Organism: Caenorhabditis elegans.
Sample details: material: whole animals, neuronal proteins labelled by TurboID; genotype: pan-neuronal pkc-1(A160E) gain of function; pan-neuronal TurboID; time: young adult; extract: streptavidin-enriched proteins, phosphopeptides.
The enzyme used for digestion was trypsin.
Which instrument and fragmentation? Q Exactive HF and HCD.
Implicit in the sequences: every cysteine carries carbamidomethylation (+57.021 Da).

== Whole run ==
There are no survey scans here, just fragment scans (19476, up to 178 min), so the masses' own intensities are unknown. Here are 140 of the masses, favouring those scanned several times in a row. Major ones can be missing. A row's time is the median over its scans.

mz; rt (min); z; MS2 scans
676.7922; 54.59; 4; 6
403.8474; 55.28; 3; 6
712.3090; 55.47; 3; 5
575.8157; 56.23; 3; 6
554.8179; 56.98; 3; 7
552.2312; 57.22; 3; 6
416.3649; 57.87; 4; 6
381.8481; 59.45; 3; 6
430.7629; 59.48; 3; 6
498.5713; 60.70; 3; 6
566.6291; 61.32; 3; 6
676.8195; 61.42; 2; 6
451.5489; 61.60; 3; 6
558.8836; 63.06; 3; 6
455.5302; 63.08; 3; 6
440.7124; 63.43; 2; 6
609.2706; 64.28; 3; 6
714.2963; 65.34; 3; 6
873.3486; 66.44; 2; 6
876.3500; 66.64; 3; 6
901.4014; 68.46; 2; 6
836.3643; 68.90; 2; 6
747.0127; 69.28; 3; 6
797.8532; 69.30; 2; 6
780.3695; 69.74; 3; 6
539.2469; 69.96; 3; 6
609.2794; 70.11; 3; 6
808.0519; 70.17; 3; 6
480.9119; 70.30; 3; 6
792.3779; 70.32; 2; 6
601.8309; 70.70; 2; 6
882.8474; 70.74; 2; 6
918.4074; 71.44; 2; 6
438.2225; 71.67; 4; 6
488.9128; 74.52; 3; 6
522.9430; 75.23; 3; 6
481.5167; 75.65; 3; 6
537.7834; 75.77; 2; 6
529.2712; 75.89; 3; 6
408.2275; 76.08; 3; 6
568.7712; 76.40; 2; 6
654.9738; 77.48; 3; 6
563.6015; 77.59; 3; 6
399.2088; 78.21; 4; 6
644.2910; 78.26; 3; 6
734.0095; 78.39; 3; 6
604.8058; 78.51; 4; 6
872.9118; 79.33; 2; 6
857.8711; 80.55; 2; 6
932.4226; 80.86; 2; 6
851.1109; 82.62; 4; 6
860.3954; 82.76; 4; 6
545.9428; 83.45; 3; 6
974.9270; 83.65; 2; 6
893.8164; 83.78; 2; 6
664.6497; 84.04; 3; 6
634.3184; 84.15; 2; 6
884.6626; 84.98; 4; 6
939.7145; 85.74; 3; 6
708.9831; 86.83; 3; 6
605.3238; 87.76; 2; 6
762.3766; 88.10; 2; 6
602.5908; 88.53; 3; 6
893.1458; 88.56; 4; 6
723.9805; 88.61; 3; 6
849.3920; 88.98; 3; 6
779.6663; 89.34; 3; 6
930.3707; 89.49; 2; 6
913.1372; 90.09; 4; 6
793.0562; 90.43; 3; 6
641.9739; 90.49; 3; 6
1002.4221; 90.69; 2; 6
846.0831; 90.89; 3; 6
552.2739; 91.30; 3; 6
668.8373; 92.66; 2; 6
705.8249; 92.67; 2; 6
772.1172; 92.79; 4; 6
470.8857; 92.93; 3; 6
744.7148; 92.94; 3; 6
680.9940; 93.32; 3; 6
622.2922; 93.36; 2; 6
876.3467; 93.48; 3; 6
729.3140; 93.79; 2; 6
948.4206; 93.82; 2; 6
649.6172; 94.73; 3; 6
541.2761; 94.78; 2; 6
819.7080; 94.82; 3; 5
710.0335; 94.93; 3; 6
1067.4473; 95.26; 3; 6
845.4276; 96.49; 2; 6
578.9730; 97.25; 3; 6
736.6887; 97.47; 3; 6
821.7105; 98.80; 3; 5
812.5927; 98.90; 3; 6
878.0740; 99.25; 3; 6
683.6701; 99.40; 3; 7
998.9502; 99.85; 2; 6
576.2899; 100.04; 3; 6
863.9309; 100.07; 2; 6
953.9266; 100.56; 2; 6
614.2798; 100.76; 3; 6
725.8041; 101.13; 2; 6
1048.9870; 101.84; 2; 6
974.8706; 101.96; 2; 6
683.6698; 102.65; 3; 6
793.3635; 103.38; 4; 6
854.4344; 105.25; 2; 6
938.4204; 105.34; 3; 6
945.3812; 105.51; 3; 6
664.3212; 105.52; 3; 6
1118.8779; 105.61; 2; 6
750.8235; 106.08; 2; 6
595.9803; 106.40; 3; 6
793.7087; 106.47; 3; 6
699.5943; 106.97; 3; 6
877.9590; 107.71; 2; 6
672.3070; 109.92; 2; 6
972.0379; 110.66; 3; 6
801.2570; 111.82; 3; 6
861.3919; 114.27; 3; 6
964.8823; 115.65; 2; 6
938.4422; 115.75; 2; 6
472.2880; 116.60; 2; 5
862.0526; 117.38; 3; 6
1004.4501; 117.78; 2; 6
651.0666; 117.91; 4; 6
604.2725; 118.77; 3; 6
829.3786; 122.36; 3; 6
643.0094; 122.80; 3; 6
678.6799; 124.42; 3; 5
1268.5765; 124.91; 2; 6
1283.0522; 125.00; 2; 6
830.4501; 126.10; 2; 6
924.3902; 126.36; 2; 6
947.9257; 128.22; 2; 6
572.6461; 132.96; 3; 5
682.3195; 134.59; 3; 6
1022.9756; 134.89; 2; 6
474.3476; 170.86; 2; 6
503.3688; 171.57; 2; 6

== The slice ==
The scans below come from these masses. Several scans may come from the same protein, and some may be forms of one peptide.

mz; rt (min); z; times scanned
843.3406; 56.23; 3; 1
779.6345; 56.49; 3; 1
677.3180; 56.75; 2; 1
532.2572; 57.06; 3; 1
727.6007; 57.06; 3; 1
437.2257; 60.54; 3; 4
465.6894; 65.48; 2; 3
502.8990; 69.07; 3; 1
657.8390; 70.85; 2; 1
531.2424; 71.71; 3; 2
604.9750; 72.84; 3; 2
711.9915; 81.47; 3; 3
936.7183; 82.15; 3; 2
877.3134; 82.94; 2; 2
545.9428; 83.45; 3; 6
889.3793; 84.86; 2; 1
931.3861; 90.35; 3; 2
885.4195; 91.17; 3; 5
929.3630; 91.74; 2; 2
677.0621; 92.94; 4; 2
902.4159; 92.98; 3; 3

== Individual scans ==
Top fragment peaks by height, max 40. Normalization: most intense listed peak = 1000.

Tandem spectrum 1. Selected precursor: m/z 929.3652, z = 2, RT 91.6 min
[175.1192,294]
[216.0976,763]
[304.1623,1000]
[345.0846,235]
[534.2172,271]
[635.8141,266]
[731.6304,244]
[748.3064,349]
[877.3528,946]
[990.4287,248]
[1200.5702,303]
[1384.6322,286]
Assignment: SQCDS(+79.97)PLIEDVDDER
Estimated confidence: very high, 99%
Competing matches: n/a
From: Resistance to inhibitors of cholinesterase protein 19 (ric-19, P91124)
Fragment assignments: [(175.1192, "y1"), (216.0976, "b2"), (304.1623, "y2"), (534.2172, "y4"), (748.3064, "y6"), (877.3528, "y7"), (990.4287, "y8"), (1200.5702, "y10"), (1384.6322, "y12-H3PO4")]

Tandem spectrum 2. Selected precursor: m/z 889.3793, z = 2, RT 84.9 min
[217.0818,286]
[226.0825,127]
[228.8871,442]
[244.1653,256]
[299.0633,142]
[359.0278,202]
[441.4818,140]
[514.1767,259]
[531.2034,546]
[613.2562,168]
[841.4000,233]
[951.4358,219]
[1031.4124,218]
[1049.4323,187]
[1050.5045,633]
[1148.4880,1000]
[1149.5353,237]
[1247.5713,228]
Assignment: TDENAVVESTSSFS(+79.97)PK
Estimated confidence: low, 55%
Competing matches: TDENAVVESTSS(+79.97)FSPK - very low, 15%; TDENAVVESTS(+79.97)SFSPK - very low, 10%; TDENAVVEST(+79.97)SSFSPK - very low, 5%
Same sequence; the site is what is uncertain.
From: C2H2-type domain-containing protein (pqn-21, H2KZ82)
Fragment assignments (best match): [(217.0818, "b2"), (244.1653, "y2"), (514.1767, "b5-NH3"), (531.2034, "b5"), (951.4358, "y9-H3PO4"), (1031.4124, "y9-H2O"), (1050.5045, "y10-H3PO4"), (1148.4880, "y10")]

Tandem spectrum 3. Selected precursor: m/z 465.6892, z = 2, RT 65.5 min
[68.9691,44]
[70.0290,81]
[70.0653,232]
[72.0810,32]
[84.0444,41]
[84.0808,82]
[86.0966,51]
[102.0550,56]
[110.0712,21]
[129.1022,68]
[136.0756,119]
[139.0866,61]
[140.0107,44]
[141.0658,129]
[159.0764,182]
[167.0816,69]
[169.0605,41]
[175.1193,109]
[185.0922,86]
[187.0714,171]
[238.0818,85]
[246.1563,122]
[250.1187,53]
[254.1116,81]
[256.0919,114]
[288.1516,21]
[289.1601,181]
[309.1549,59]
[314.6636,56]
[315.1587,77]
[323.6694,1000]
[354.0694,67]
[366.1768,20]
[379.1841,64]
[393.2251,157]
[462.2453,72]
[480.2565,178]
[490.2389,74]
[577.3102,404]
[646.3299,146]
Assignment: GES(+79.97)PSFAR
Estimated confidence: very high, 99%
Competing matches: n/a
From: SAX-2 (sax-2, Q5UBX5)
Fragment assignments: [(70.0653, "immonium P"), (84.0444, "immonium E-H2O"), (102.0550, "immonium E"), (159.0764, "a2"), (167.0816, "int(PS-H2O)"), (169.0605, "b2-H2O"), (175.1193, "y1"), (185.0922, "int(PS)"), (187.0714, "b2"), (246.1563, "y2"), (256.0919, "b3-H3PO4"), (289.1601, "y5^2+"), (323.6694, "y6-H3PO4^2+"), (354.0694, "b3"), (393.2251, "y3"), (462.2453, "y4-H2O"), (480.2565, "y4"), (577.3102, "y5"), (646.3299, "y6-H3PO4")]

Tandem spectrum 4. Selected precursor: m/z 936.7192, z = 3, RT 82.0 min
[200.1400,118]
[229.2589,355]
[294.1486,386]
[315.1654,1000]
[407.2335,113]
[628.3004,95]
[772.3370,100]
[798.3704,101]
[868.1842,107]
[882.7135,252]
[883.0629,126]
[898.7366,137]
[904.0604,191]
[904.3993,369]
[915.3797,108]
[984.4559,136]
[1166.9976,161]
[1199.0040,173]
Assignment: KADPTDEAGVEGAKS(+79.97)DDEDDEFLM(+15.99)K
Estimated confidence: high, 90%
Competing matches: n/a
From: Chromodomain and Helicase Domain protein (chd-7, O61845)
Fragment assignments: [(200.1400, "b2"), (294.1486, "y2"), (315.1654, "b3"), (407.2335, "y3"), (628.3004, "b6"), (798.3704, "y6"), (904.0604, "p-H3PO4^3+"), (904.3993, "p-H3PO4^3+ M+1"), (984.4559, "b10")]

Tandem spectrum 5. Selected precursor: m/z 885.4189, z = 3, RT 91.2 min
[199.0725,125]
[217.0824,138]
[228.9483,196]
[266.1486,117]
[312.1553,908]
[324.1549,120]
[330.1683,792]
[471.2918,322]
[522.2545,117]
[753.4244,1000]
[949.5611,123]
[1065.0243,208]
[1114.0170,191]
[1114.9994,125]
Assignment: ESIVPPEPTPSM(+15.99)QES(+79.97)PVPNAPQVK
Estimated confidence: low, 40%
Competing matches: ESIVPPEPT(+79.97)PSM(+15.99)QESPVPNAPQVK - very low, 15%; ESIVPPEPTPS(+79.97)M(+15.99)QESPVPNAPQVK - very low, 5%
Same sequence; the site is what is uncertain.
From: Chromodomain and Helicase Domain protein (chd-7, O61845), if the peptide is right
Fragment assignments (best match): [(199.0725, "b2-H2O"), (217.0824, "b2"), (312.1553, "b3-H2O"), (324.1549, "int(PPE)"), (330.1683, "b3"), (471.2918, "y4"), (522.2545, "int(PPEPT)"), (753.4244, "y7"), (949.5611, "y9")]

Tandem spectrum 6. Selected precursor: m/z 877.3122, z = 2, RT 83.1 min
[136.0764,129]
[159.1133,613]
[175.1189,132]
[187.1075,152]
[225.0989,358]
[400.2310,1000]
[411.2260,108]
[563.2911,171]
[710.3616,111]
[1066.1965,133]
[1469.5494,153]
Assignment: SVDDS(+79.97)DDDDFYPQR
Estimated confidence: high, 90%
Competing matches: n/a
From: Chromodomain and Helicase Domain protein (chd-7, O61845)
Fragment assignments: [(136.0764, "immonium Y"), (159.1133, "a2"), (175.1189, "y1"), (187.1075, "b2"), (400.2310, "y3"), (563.2911, "y4"), (710.3616, "y5"), (1469.5494, "y12-H3PO4")]

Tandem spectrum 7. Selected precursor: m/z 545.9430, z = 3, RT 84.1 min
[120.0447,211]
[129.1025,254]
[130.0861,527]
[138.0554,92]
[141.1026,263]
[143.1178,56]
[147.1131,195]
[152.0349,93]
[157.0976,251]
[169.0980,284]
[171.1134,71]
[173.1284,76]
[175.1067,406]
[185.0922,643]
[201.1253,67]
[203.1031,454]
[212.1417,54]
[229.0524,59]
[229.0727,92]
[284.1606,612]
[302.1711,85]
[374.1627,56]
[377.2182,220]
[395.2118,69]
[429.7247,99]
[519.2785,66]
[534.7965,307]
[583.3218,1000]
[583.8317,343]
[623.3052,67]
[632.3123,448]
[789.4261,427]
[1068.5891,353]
Assignment: TTVAPPLS(+79.97)PPRYEK
Estimated confidence: very high, 99%
Competing matches: n/a
From: RNA helicase (mut-14, Q17978)
Fragment assignments: [(129.1025, "y1-H2O"), (130.0861, "y1-NH3"), (141.1026, "int(AP-CO)"), (143.1178, "int(VA-CO)"), (147.1131, "y1"), (169.0980, "int(AP)"), (171.1134, "int(VA)"), (173.1284, "int(TV-CO)"), (175.1067, "a2"), (185.0922, "b2-H2O"), (201.1253, "int(TV)"), (203.1031, "b2"), (284.1606, "b3-H2O"), (302.1711, "b3"), (429.7247, "y7-H3PO4^2+"), (534.7965, "y9-H3PO4^2+"), (583.3218, "y10-H3PO4^2+"), (623.3052, "y10-H2O^2+"), (632.3123, "y10^2+"), (789.4261, "y6"), (1068.5891, "y9-H3PO4")]

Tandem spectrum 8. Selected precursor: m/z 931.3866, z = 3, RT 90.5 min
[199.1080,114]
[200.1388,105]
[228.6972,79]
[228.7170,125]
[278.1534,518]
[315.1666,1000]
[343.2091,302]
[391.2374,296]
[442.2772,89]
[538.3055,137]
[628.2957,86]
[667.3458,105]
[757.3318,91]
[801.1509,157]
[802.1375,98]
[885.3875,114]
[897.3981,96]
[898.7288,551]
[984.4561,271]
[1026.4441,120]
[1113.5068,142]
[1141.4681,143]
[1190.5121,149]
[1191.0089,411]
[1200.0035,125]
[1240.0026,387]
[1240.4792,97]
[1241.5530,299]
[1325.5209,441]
Compared with scan 4, the neutral mass is about 16.00 Da lighter. Recurring here: scan 4's b2, b3, b6 and b10. Moved by the same mass: scan 4's y2 to 278.1534, y3 to 391.2374.
Assignment: KADPTDEAGVEGAKS(+79.97)DDEDDEFLMK
Estimated confidence: very high, 99%
Competing matches: n/a
From: Chromodomain and Helicase Domain protein (chd-7, O61845)
Fragment assignments: [(199.1080, "int(PT)"), (200.1388, "b2"), (278.1534, "y2"), (315.1666, "b3"), (391.2374, "y3"), (538.3055, "y4"), (628.2957, "b6"), (667.3458, "y5"), (757.3318, "b7"), (885.3875, "b9"), (897.3981, "y7"), (898.7288, "p-H3PO4^3+"), (984.4561, "b10"), (1026.4441, "y8"), (1113.5068, "b11"), (1141.4681, "y9"), (1190.5121, "y22-H3PO4^2+"), (1191.0089, "y22-H3PO4^2+ M+1"), (1241.5530, "b13"), (1325.5209, "y11-H3PO4")]

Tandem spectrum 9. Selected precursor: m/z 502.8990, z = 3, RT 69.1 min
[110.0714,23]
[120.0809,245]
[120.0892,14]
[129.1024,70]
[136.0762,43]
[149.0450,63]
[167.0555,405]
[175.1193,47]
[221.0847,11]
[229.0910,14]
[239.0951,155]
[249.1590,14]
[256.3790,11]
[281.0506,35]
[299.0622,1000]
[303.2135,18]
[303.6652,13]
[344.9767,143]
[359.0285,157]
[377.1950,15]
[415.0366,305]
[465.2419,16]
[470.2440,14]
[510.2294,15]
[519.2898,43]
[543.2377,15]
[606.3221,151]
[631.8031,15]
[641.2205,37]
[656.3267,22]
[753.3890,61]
Assignment: KES(+79.97)TDIFSSEKR
Estimated confidence: moderate, 65%
Competing matches: KEST(+79.97)DIFSSEKR - very low, 35%
Same sequence; the site is what is uncertain.
From: C2H2-type domain-containing protein (pqn-21, H2KZ82)
Fragment assignments (best match): [(120.0809, "immonium F"), (175.1193, "y1"), (303.2135, "y2"), (303.6652, "y5^2+"), (377.1950, "y6^2+"), (470.2440, "p-H3PO4^3+"), (519.2898, "y4"), (543.2377, "b5-H3PO4"), (606.3221, "y5"), (641.2205, "b5"), (656.3267, "b6-H3PO4"), (753.3890, "y6")]

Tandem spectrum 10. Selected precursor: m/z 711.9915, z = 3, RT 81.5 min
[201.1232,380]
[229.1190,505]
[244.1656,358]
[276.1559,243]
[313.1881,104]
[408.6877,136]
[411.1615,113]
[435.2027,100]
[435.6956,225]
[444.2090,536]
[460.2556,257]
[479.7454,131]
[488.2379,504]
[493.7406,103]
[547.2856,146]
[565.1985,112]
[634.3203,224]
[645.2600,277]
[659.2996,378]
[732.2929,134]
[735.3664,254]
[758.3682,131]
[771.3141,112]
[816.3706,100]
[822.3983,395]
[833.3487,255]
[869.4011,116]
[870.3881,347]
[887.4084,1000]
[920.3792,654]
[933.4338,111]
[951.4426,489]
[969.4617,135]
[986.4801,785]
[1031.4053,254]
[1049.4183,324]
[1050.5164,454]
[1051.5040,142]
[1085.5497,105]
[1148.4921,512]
Assignment: VEKTDENAVVESTSSFS(+79.97)PK
Estimated confidence: very high, 99%
Competing matches: n/a
From: C2H2-type domain-containing protein (pqn-21, H2KZ82)
Fragment assignments: [(201.1232, "a2"), (229.1190, "b2"), (244.1656, "y2"), (313.1881, "y3-H3PO4"), (408.6877, "b7^2+"), (411.1615, "y3"), (435.2027, "b8-H2O^2+"), (435.6956, "b8-NH3^2+"), (444.2090, "b8^2+"), (460.2556, "y4-H3PO4"), (493.7406, "b9^2+"), (547.2856, "y5-H3PO4"), (634.3203, "y6-H3PO4"), (645.2600, "y5"), (732.2929, "y6"), (735.3664, "y7-H3PO4"), (816.3706, "b7"), (822.3983, "y8-H3PO4"), (833.3487, "y7"), (869.4011, "b8-H2O"), (870.3881, "b8-NH3"), (887.4084, "b8"), (920.3792, "y8"), (951.4426, "y9-H3PO4"), (969.4617, "b9-NH3"), (986.4801, "b9"), (1031.4053, "y9-H2O"), (1049.4183, "y9"), (1050.5164, "y10-H3PO4"), (1085.5497, "b10"), (1148.4921, "y10")]

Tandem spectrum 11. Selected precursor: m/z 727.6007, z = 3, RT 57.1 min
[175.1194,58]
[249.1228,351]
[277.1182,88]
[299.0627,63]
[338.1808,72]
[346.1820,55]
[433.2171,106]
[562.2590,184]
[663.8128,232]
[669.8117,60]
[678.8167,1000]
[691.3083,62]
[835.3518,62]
Assignment: FEENKDEGDS(+79.97)DGSEESGNR
Estimated confidence: high, 85%
Competing matches: FEENKDEGDSDGS(+79.97)EESGNR - very low, 5%
Same sequence; the site is what is uncertain.
From: Chromodomain and Helicase Domain protein (chd-7, O61845)
Fragment assignments (best match): [(175.1194, "y1"), (249.1228, "a2"), (277.1182, "b2"), (346.1820, "y3"), (433.2171, "y4"), (562.2590, "y5"), (691.3083, "y6"), (835.3518, "y8")]

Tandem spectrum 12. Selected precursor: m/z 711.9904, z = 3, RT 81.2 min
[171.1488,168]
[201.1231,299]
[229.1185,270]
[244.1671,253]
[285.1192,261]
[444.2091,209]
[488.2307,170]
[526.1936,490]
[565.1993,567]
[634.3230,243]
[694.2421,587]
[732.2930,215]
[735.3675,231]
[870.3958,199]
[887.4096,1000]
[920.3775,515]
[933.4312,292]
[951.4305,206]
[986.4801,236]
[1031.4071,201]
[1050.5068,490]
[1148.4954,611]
The same precursor as scan 10 and at about the same time. Shared peaks include that scan's b2, b8, b8^2+, b9, y2, y6, y8 and y10.
Assignment: VEKTDENAVVESTSSFS(+79.97)PK
Estimated confidence: moderate, 70%
Competing matches: VEKTDENAVVESTSS(+79.97)FSPK - very low, 10%; VEKTDENAVVESTS(+79.97)SFSPK - very low, 10%
Same sequence; the site is what is uncertain.
From: C2H2-type domain-containing protein (pqn-21, H2KZ82)
Fragment assignments (best match): [(201.1231, "a2"), (229.1185, "b2"), (244.1671, "y2"), (444.2091, "b8^2+"), (634.3230, "y6-H3PO4"), (732.2930, "y6"), (735.3675, "y7-H3PO4"), (887.4096, "b8"), (920.3775, "y8"), (986.4801, "b9"), (1031.4071, "y9-H2O"), (1050.5068, "y10-H3PO4"), (1148.4954, "y10")]

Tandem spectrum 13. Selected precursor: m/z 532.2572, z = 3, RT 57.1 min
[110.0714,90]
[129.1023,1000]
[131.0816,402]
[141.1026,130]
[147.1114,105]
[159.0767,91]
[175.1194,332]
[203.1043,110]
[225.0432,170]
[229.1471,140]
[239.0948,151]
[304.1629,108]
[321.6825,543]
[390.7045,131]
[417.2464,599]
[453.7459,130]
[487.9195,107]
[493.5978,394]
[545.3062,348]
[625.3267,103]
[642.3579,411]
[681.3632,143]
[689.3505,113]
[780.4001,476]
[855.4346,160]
Assignment: TKRPESSS(+79.97)PQLER
Estimated confidence: low, 40%
Competing matches: TKRPES(+79.97)SSPQLER - very low, 20%; T(+79.97)KRPESSSPQLER - very low, 15%; TKRPESS(+79.97)SPQLER - very low, 10%
Same sequence; the site is what is uncertain.
From: OCEL domain-containing protein (ell-1, Q9N554)
Fragment assignments (best match): [(175.1194, "y1"), (304.1629, "y2"), (321.6825, "y5^2+"), (417.2464, "y3"), (545.3062, "y4"), (625.3267, "y5-NH3"), (642.3579, "y5"), (681.3632, "b6-H2O"), (855.4346, "b8-H3PO4")]

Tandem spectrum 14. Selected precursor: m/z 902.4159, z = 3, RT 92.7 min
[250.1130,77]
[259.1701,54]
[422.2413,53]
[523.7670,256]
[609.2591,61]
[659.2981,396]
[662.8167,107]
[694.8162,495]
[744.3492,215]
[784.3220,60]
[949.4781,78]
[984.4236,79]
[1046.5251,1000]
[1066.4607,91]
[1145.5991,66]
Assignment: VLAPRT(+79.97)NLTYVFAWDKM(+15.99)NAY(+79.97)R
Estimated confidence: very low, 15%
Competing matches: VLAPRT(+79.97)NLT(+79.97)YVFAWDKM(+15.99)NAYR - very low, 10%; VLAPRT(+79.97)NLTY(+79.97)VFAWDKM(+15.99)NAYR - very low, 10%; VLAPRTNLT(+79.97)Y(+79.97)VFAWDKM(+15.99)NAYR - very low, 10%
Same sequence; the site is what is uncertain.
From: Teneurin-1 (ten-1, G5EGQ6), if the peptide is right
Fragment assignments (best match): [(523.7670, "b9^2+"), (1046.5251, "b9")]

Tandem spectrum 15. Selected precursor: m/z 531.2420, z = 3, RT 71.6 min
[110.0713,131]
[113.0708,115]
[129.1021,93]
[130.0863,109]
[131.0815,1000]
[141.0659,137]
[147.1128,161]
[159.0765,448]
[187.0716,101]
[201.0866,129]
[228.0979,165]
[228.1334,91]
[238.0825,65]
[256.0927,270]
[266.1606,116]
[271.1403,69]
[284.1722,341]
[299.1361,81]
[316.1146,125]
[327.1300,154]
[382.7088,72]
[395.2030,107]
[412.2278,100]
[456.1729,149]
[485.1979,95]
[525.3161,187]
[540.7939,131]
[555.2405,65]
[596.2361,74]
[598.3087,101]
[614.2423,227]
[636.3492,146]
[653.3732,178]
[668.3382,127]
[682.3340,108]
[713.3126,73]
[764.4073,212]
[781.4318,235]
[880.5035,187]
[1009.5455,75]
Assignment: SAS(+79.97)ADAEVQQLQHK
Estimated confidence: high, 95%
Competing matches: n/a
From: Chromodomain and Helicase Domain protein (chd-7, O61845)
Fragment assignments: [(110.0713, "immonium H"), (129.1021, "y1-H2O"), (130.0863, "y1-NH3"), (131.0815, "a2"), (141.0659, "b2-H2O"), (147.1128, "y1"), (159.0765, "b2"), (187.0716, "int(AD)"), (201.0866, "int(AE)"), (228.0979, "b3-H3PO4"), (228.1334, "int(VQ)"), (266.1606, "y2-H2O"), (284.1722, "y2"), (299.1361, "b4-H3PO4"), (316.1146, "int(DAE)"), (382.7088, "y6-NH3^2+"), (395.2030, "y3-NH3"), (412.2278, "y3"), (485.1979, "b6-H3PO4"), (525.3161, "y4"), (540.7939, "y9^2+"), (598.3087, "y10^2+"), (614.2423, "b7-H3PO4"), (636.3492, "y5-NH3"), (653.3732, "y5"), (668.3382, "y12-H3PO4^2+"), (713.3126, "b8-H3PO4"), (764.4073, "y6-NH3"), (781.4318, "y6"), (880.5035, "y7"), (1009.5455, "y8")]

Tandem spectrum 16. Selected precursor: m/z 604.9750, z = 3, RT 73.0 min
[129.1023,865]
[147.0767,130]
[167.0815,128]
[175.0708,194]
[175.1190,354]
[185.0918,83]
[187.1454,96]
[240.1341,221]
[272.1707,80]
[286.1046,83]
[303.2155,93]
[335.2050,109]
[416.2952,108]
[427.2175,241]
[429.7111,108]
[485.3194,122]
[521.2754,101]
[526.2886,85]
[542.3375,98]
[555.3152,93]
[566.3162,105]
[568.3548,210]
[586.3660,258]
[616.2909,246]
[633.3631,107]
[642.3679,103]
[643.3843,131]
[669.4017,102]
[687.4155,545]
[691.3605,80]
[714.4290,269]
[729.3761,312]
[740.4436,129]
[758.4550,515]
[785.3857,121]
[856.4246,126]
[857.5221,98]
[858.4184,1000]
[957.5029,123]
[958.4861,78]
Assignment: SSEKPSIEVATTS(+79.97)LKR
Estimated confidence: high, 95%
Competing matches: n/a
From: SAX-2 (sax-2, Q5UBX5)
Fragment assignments: [(147.0767, "a2"), (167.0815, "int(PS-H2O)"), (175.0708, "b2"), (175.1190, "y1"), (185.0918, "int(PS)"), (286.1046, "b3-H2O"), (303.2155, "y2"), (416.2952, "y3"), (427.2175, "int(PSIE)"), (429.7111, "b8^2+"), (485.3194, "y4-H3PO4"), (526.2886, "int(PSIEV)"), (586.3660, "y5-H3PO4"), (616.2909, "b6"), (642.3679, "y12-H3PO4^2+"), (687.4155, "y6-H3PO4"), (691.3605, "y12^2+"), (729.3761, "b7"), (758.4550, "y7-H3PO4"), (785.3857, "y6"), (856.4246, "y7"), (857.5221, "y8-H3PO4"), (858.4184, "b8"), (957.5029, "b9")]

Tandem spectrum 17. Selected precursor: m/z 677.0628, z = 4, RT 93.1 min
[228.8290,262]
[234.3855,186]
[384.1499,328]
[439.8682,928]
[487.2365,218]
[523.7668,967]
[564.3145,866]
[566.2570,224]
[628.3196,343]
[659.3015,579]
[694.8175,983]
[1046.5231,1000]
Assignment: not identified

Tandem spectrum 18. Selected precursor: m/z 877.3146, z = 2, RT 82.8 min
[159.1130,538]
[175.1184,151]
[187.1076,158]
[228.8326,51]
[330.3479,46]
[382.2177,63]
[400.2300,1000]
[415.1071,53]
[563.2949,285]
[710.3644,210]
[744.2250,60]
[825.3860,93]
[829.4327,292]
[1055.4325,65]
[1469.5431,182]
The same precursor as scan 6 and at about the same time. The peaks in common include that scan's b2, y1, y3, y4 and y5.
Assignment: SVDDS(+79.97)DDDDFYPQR
Estimated confidence: very high, 99%
Competing matches: n/a
From: Chromodomain and Helicase Domain protein (chd-7, O61845)
Fragment assignments: [(159.1130, "a2"), (175.1184, "y1"), (187.1076, "b2"), (382.2177, "y3-H2O"), (400.2300, "y3"), (563.2949, "y4"), (710.3644, "y5"), (825.3860, "y6"), (1055.4325, "y8"), (1469.5431, "y12-H3PO4")]

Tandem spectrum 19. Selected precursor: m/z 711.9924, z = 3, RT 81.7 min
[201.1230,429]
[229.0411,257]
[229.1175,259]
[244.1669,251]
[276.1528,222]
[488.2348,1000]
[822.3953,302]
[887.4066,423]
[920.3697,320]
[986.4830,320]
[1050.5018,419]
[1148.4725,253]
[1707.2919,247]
Assignment: VEKTDENAVVESTSSFS(+79.97)PK
Estimated confidence: low, 45%
Competing matches: VEKTDENAVVESTS(+79.97)SFSPK - very low, 15%; VEKTDENAVVESTSS(+79.97)FSPK - very low, 15%; VEKTDENAVVES(+79.97)TSSFSPK - very low, 10%
Same sequence; the site is what is uncertain.
From: C2H2-type domain-containing protein (pqn-21, H2KZ82), if the peptide is right
Fragment assignments (best match): [(201.1230, "a2"), (229.1175, "b2"), (244.1669, "y2"), (822.3953, "y8-H3PO4"), (887.4066, "b8"), (920.3697, "y8"), (986.4830, "b9"), (1050.5018, "y10-H3PO4"), (1148.4725, "y10")]

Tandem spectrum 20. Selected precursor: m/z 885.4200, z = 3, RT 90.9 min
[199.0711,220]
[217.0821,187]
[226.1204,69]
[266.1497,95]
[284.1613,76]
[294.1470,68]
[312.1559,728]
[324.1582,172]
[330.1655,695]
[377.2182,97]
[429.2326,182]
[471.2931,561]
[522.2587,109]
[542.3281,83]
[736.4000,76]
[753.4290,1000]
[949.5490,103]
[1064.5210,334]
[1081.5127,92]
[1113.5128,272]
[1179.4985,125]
Assignment: ESIVPPEPTPSM(+15.99)QES(+79.97)PVPNAPQVK
Estimated confidence: moderate, 65%
Competing matches: ESIVPPEPT(+79.97)PSM(+15.99)QESPVPNAPQVK - very low, 15%; ESIVPPEPTPS(+79.97)M(+15.99)QESPVPNAPQVK - very low, 5%
Same sequence; the site is what is uncertain.
From: Chromodomain and Helicase Domain protein (chd-7, O61845)
Fragment assignments (best match): [(199.0711, "b2-H2O"), (217.0821, "b2"), (226.1204, "int(PQ)"), (312.1559, "b3-H2O"), (324.1582, "int(PPE)"), (330.1655, "b3"), (377.2182, "y7^2+"), (429.2326, "b4"), (471.2931, "y4"), (522.2587, "int(PPEPT)"), (542.3281, "y5"), (736.4000, "y7-NH3"), (753.4290, "y7"), (949.5490, "y9"), (1064.5210, "y20-H3PO4^2+"), (1081.5127, "y20-CH4SO^2+"), (1113.5128, "y20^2+")]

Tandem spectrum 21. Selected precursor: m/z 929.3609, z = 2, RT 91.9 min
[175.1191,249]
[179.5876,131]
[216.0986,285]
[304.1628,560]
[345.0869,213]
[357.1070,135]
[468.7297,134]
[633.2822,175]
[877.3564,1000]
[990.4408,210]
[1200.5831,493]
The same precursor as scan 1 and at about the same time. Recurring here: scan 1's b2, y1, y2, y7, y8 and y10.
Assignment: SQCDS(+79.97)PLIEDVDDER
Estimated confidence: very high, 98%
Competing matches: n/a
From: Resistance to inhibitors of cholinesterase protein 19 (ric-19, P91124)
Fragment assignments: [(175.1191, "y1"), (216.0986, "b2"), (304.1628, "y2"), (633.2822, "y5"), (877.3564, "y7"), (990.4408, "y8"), (1200.5831, "y10")]

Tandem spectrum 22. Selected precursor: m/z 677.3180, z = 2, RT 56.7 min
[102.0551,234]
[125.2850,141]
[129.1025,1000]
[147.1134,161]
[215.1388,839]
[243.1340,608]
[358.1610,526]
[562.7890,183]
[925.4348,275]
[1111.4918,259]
Assignment: IEDAPTTSS(+79.97)PKK
Estimated confidence: low, 45%
Competing matches: IEDAPTTS(+79.97)SPKK - very low, 25%; IEDAPTT(+79.97)SSPKK - very low, 15%; IEDAPT(+79.97)TSSPKK - very low, 10%
Same sequence; the site is what is uncertain.
From: Protein sumv-2 (sumv-2, Q22992)
Fragment assignments (best match): [(102.0551, "immonium E"), (129.1025, "y1-H2O"), (147.1134, "y1"), (215.1388, "a2"), (243.1340, "b2"), (358.1610, "b3"), (925.4348, "y8"), (1111.4918, "y10")]

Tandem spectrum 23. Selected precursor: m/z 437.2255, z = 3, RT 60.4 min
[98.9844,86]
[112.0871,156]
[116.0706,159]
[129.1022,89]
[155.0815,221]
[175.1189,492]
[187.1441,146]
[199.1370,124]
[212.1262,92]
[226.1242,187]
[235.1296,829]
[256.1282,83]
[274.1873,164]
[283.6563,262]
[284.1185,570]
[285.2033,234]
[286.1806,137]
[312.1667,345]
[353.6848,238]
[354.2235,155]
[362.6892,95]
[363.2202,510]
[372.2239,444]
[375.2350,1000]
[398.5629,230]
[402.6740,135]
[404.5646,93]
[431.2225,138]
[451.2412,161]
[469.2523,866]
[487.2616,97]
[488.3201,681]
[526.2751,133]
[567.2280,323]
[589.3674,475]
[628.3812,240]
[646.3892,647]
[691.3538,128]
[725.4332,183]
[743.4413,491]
Assignment: RKS(+79.97)DPGTLTVR
Estimated confidence: very high, 99%
Competing matches: n/a
From: SAX-2 (sax-2, Q5UBX5)
Fragment assignments: [(112.0871, "immonium R-NH3"), (155.0815, "int(PG)"), (175.1189, "y1"), (235.1296, "b4-H3PO4^2+"), (256.1282, "int(PGT)"), (274.1873, "y2"), (283.6563, "b5-H3PO4^2+"), (284.1185, "b4^2+"), (285.2033, "b2"), (286.1806, "y5-H2O^2+"), (312.1667, "b6-H3PO4^2+"), (354.2235, "b3-H3PO4"), (362.6892, "b7-H3PO4^2+"), (363.2202, "y7-H2O^2+"), (372.2239, "y7^2+"), (375.2350, "y3"), (402.6740, "b7-H2O^2+"), (404.5646, "p-H3PO4^3+"), (431.2225, "p-H2O^3+"), (469.2523, "b4-H3PO4"), (488.3201, "y4"), (567.2280, "b4"), (589.3674, "y5"), (628.3812, "y6-H2O"), (646.3892, "y6"), (725.4332, "y7-H2O"), (743.4413, "y7")]

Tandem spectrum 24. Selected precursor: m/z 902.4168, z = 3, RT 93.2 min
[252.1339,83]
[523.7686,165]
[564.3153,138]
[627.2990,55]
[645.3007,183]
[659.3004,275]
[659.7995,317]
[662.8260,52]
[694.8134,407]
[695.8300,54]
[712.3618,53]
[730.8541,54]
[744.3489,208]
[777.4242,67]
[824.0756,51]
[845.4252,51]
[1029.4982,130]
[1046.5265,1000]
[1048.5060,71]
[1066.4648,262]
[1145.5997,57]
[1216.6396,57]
Assignment: VLAPRT(+79.97)NLTY(+79.97)VFAWDKM(+15.99)NAYR
Estimated confidence: very low, 15%
Competing matches: VLAPRT(+79.97)NLT(+79.97)YVFAWDKM(+15.99)NAYR - very low, 15%; VLAPRTNLT(+79.97)Y(+79.97)VFAWDKM(+15.99)NAYR - very low, 10%; VLAPRT(+79.97)NLTYVFAWDKM(+15.99)NAY(+79.97)R - very low, 10%
Same sequence; the site is what is uncertain.
From: Teneurin-1 (ten-1, G5EGQ6), if the peptide is right
Fragment assignments (best match): [(523.7686, "b9^2+"), (627.2990, "y10-CH4SO^2+"), (659.3004, "y10^2+"), (659.7995, "y10^2+ M+1"), (694.8134, "b11^2+"), (1029.4982, "b9-NH3"), (1046.5265, "b9")]

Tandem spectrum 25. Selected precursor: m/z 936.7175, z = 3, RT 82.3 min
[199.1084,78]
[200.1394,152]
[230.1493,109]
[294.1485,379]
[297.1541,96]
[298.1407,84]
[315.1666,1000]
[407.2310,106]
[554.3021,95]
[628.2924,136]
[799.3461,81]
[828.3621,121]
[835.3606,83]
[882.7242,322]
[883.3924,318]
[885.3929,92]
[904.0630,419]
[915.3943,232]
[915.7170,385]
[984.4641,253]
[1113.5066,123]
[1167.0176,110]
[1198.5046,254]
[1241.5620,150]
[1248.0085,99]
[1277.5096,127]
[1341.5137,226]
Same precursor as scan 4 and at about the same time. The peaks in common include scan 4's b2, b3, b6, b10, y2 and y3.
Assignment: KADPTDEAGVEGAKS(+79.97)DDEDDEFLM(+15.99)K
Estimated confidence: very high, 99%
Competing matches: n/a
From: Chromodomain and Helicase Domain protein (chd-7, O61845)
Fragment assignments: [(199.1084, "int(PT)"), (200.1394, "b2"), (230.1493, "y2-CH4SO"), (294.1485, "y2"), (297.1541, "b3-H2O"), (298.1407, "b3-NH3"), (315.1666, "b3"), (407.2310, "y3"), (554.3021, "y4"), (628.2924, "b6"), (799.3461, "y14-H3PO4^2+"), (828.3621, "b8"), (885.3929, "b9"), (904.0630, "p-H3PO4^3+"), (984.4641, "b10"), (1113.5066, "b11"), (1198.5046, "y22-H3PO4^2+"), (1241.5620, "b13"), (1341.5137, "y11-H3PO4")]

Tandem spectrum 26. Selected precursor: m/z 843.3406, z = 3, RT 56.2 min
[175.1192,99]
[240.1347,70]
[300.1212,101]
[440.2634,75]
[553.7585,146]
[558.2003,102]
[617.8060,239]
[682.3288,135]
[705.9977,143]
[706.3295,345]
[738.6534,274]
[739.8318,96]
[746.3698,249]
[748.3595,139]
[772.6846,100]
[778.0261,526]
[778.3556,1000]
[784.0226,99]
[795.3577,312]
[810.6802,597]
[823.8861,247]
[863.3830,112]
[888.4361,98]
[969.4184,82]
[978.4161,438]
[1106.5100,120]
Assignment: unassigned

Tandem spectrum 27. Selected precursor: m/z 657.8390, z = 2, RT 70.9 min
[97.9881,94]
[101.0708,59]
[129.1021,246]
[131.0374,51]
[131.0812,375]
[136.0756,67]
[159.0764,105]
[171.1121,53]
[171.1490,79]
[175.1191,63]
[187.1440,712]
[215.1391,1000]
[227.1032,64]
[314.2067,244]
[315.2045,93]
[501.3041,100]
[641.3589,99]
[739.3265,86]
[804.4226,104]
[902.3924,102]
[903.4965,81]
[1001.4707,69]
Assignment: TLVVYGT(+79.97)PEKK
Estimated confidence: very high, 99%
Competing matches: n/a
From: 32 kDa beta-galactoside-binding lectin lec-3 (lec-3, Q09581)
Fragment assignments: [(129.1021, "y1-H2O"), (136.0756, "immonium Y"), (187.1440, "a2"), (215.1391, "b2"), (227.1032, "int(PE)"), (314.2067, "b3"), (501.3041, "y4"), (641.3589, "y6-H3PO4"), (804.4226, "y7-H3PO4"), (902.3924, "y7"), (903.4965, "y8-H3PO4"), (1001.4707, "y8")]

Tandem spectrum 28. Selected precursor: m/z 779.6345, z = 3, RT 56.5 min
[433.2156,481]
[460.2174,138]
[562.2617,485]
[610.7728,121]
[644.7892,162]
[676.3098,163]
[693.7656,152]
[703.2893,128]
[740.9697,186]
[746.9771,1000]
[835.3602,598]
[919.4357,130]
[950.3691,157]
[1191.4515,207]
Assignment: RFEENKDEGDS(+79.97)DGSEESGNR
Estimated confidence: high, 90%
Competing matches: n/a
From: Chromodomain and Helicase Domain protein (chd-7, O61845)
Fragment assignments: [(433.2156, "b3"), (460.2174, "b7^2+"), (562.2617, "b4"), (610.7728, "b10^2+"), (676.3098, "b5"), (746.9771, "p-H3PO4^3+"), (835.3602, "y8"), (919.4357, "b7"), (950.3691, "y9"), (1191.4515, "y12-H3PO4")]

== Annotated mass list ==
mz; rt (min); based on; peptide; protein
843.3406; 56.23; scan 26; unknown; -
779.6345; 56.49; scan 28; RFEENKDEGDS(+79.97)DGSEESGNR; chd-7
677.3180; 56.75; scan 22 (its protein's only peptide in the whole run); IEDAPTTSS(+79.97)PKK (site uncertain); sumv-2 (rests on one peptide)
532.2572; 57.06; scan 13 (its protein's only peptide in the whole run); TKRPESSS(+79.97)PQLER (site uncertain); ell-1 (rests on one peptide)
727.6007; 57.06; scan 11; FEENKDEGDS(+79.97)DGSEESGNR (site uncertain); chd-7
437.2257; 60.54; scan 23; RKS(+79.97)DPGTLTVR; sax-2
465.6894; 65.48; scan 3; GES(+79.97)PSFAR; sax-2
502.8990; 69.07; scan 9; KES(+79.97)TDIFSSEKR (site uncertain); pqn-21
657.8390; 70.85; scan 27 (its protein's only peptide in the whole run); TLVVYGT(+79.97)PEKK; lec-3 (rests on one peptide)
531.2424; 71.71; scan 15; SAS(+79.97)ADAEVQQLQHK; chd-7
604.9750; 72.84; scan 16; SSEKPSIEVATTS(+79.97)LKR; sax-2
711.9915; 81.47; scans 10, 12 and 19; VEKTDENAVVESTSSFS(+79.97)PK; pqn-21
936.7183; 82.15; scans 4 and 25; KADPTDEAGVEGAKS(+79.97)DDEDDEFLM(+15.99)K; chd-7
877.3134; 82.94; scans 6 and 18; SVDDS(+79.97)DDDDFYPQR; chd-7
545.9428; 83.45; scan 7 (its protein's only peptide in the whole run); TTVAPPLS(+79.97)PPRYEK; mut-14 (rests on one peptide)
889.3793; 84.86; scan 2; TDENAVVESTSSFS(+79.97)PK (site uncertain); pqn-21
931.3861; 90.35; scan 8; KADPTDEAGVEGAKS(+79.97)DDEDDEFLMK; chd-7
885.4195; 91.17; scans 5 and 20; ESIVPPEPTPSM(+15.99)QES(+79.97)PVPNAPQVK (site uncertain); chd-7
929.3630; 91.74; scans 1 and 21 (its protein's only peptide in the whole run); SQCDS(+79.97)PLIEDVDDER; ric-19 (rests on one peptide)
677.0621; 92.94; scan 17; unknown; -
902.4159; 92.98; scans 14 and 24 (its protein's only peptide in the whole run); VLAPRT(+79.97)NLTY(+79.97)VFAWDKM(+15.99)NAYR (only a guess); ten-1, if the peptide is right (rests on one peptide)

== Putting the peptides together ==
- Scans 2, 9, 10 and 12: 3 peptides of C2H2-type domain-containing protein (pqn-21, H2KZ82). These scans cover residues 110-128 and 184-195 of its 806 residues. Scan 19 may belong here too.
- Scans 3, 16 and 23: 3 peptides of SAX-2 (sax-2, Q5UBX5). These scans cover residues 13-23, 1725-1732 and 2273-2288 of its 2914 residues.
- Scans 4, 6, 8, 11, 15, 18, 20, 25 and 28: 6 peptides of Chromodomain and Helicase Domain protein (chd-7, O61845). These scans cover residues 329-342, 452-475, 922-935, 948-972 and 1794-1813 of its 2967 residues. Scan 5 may belong here too.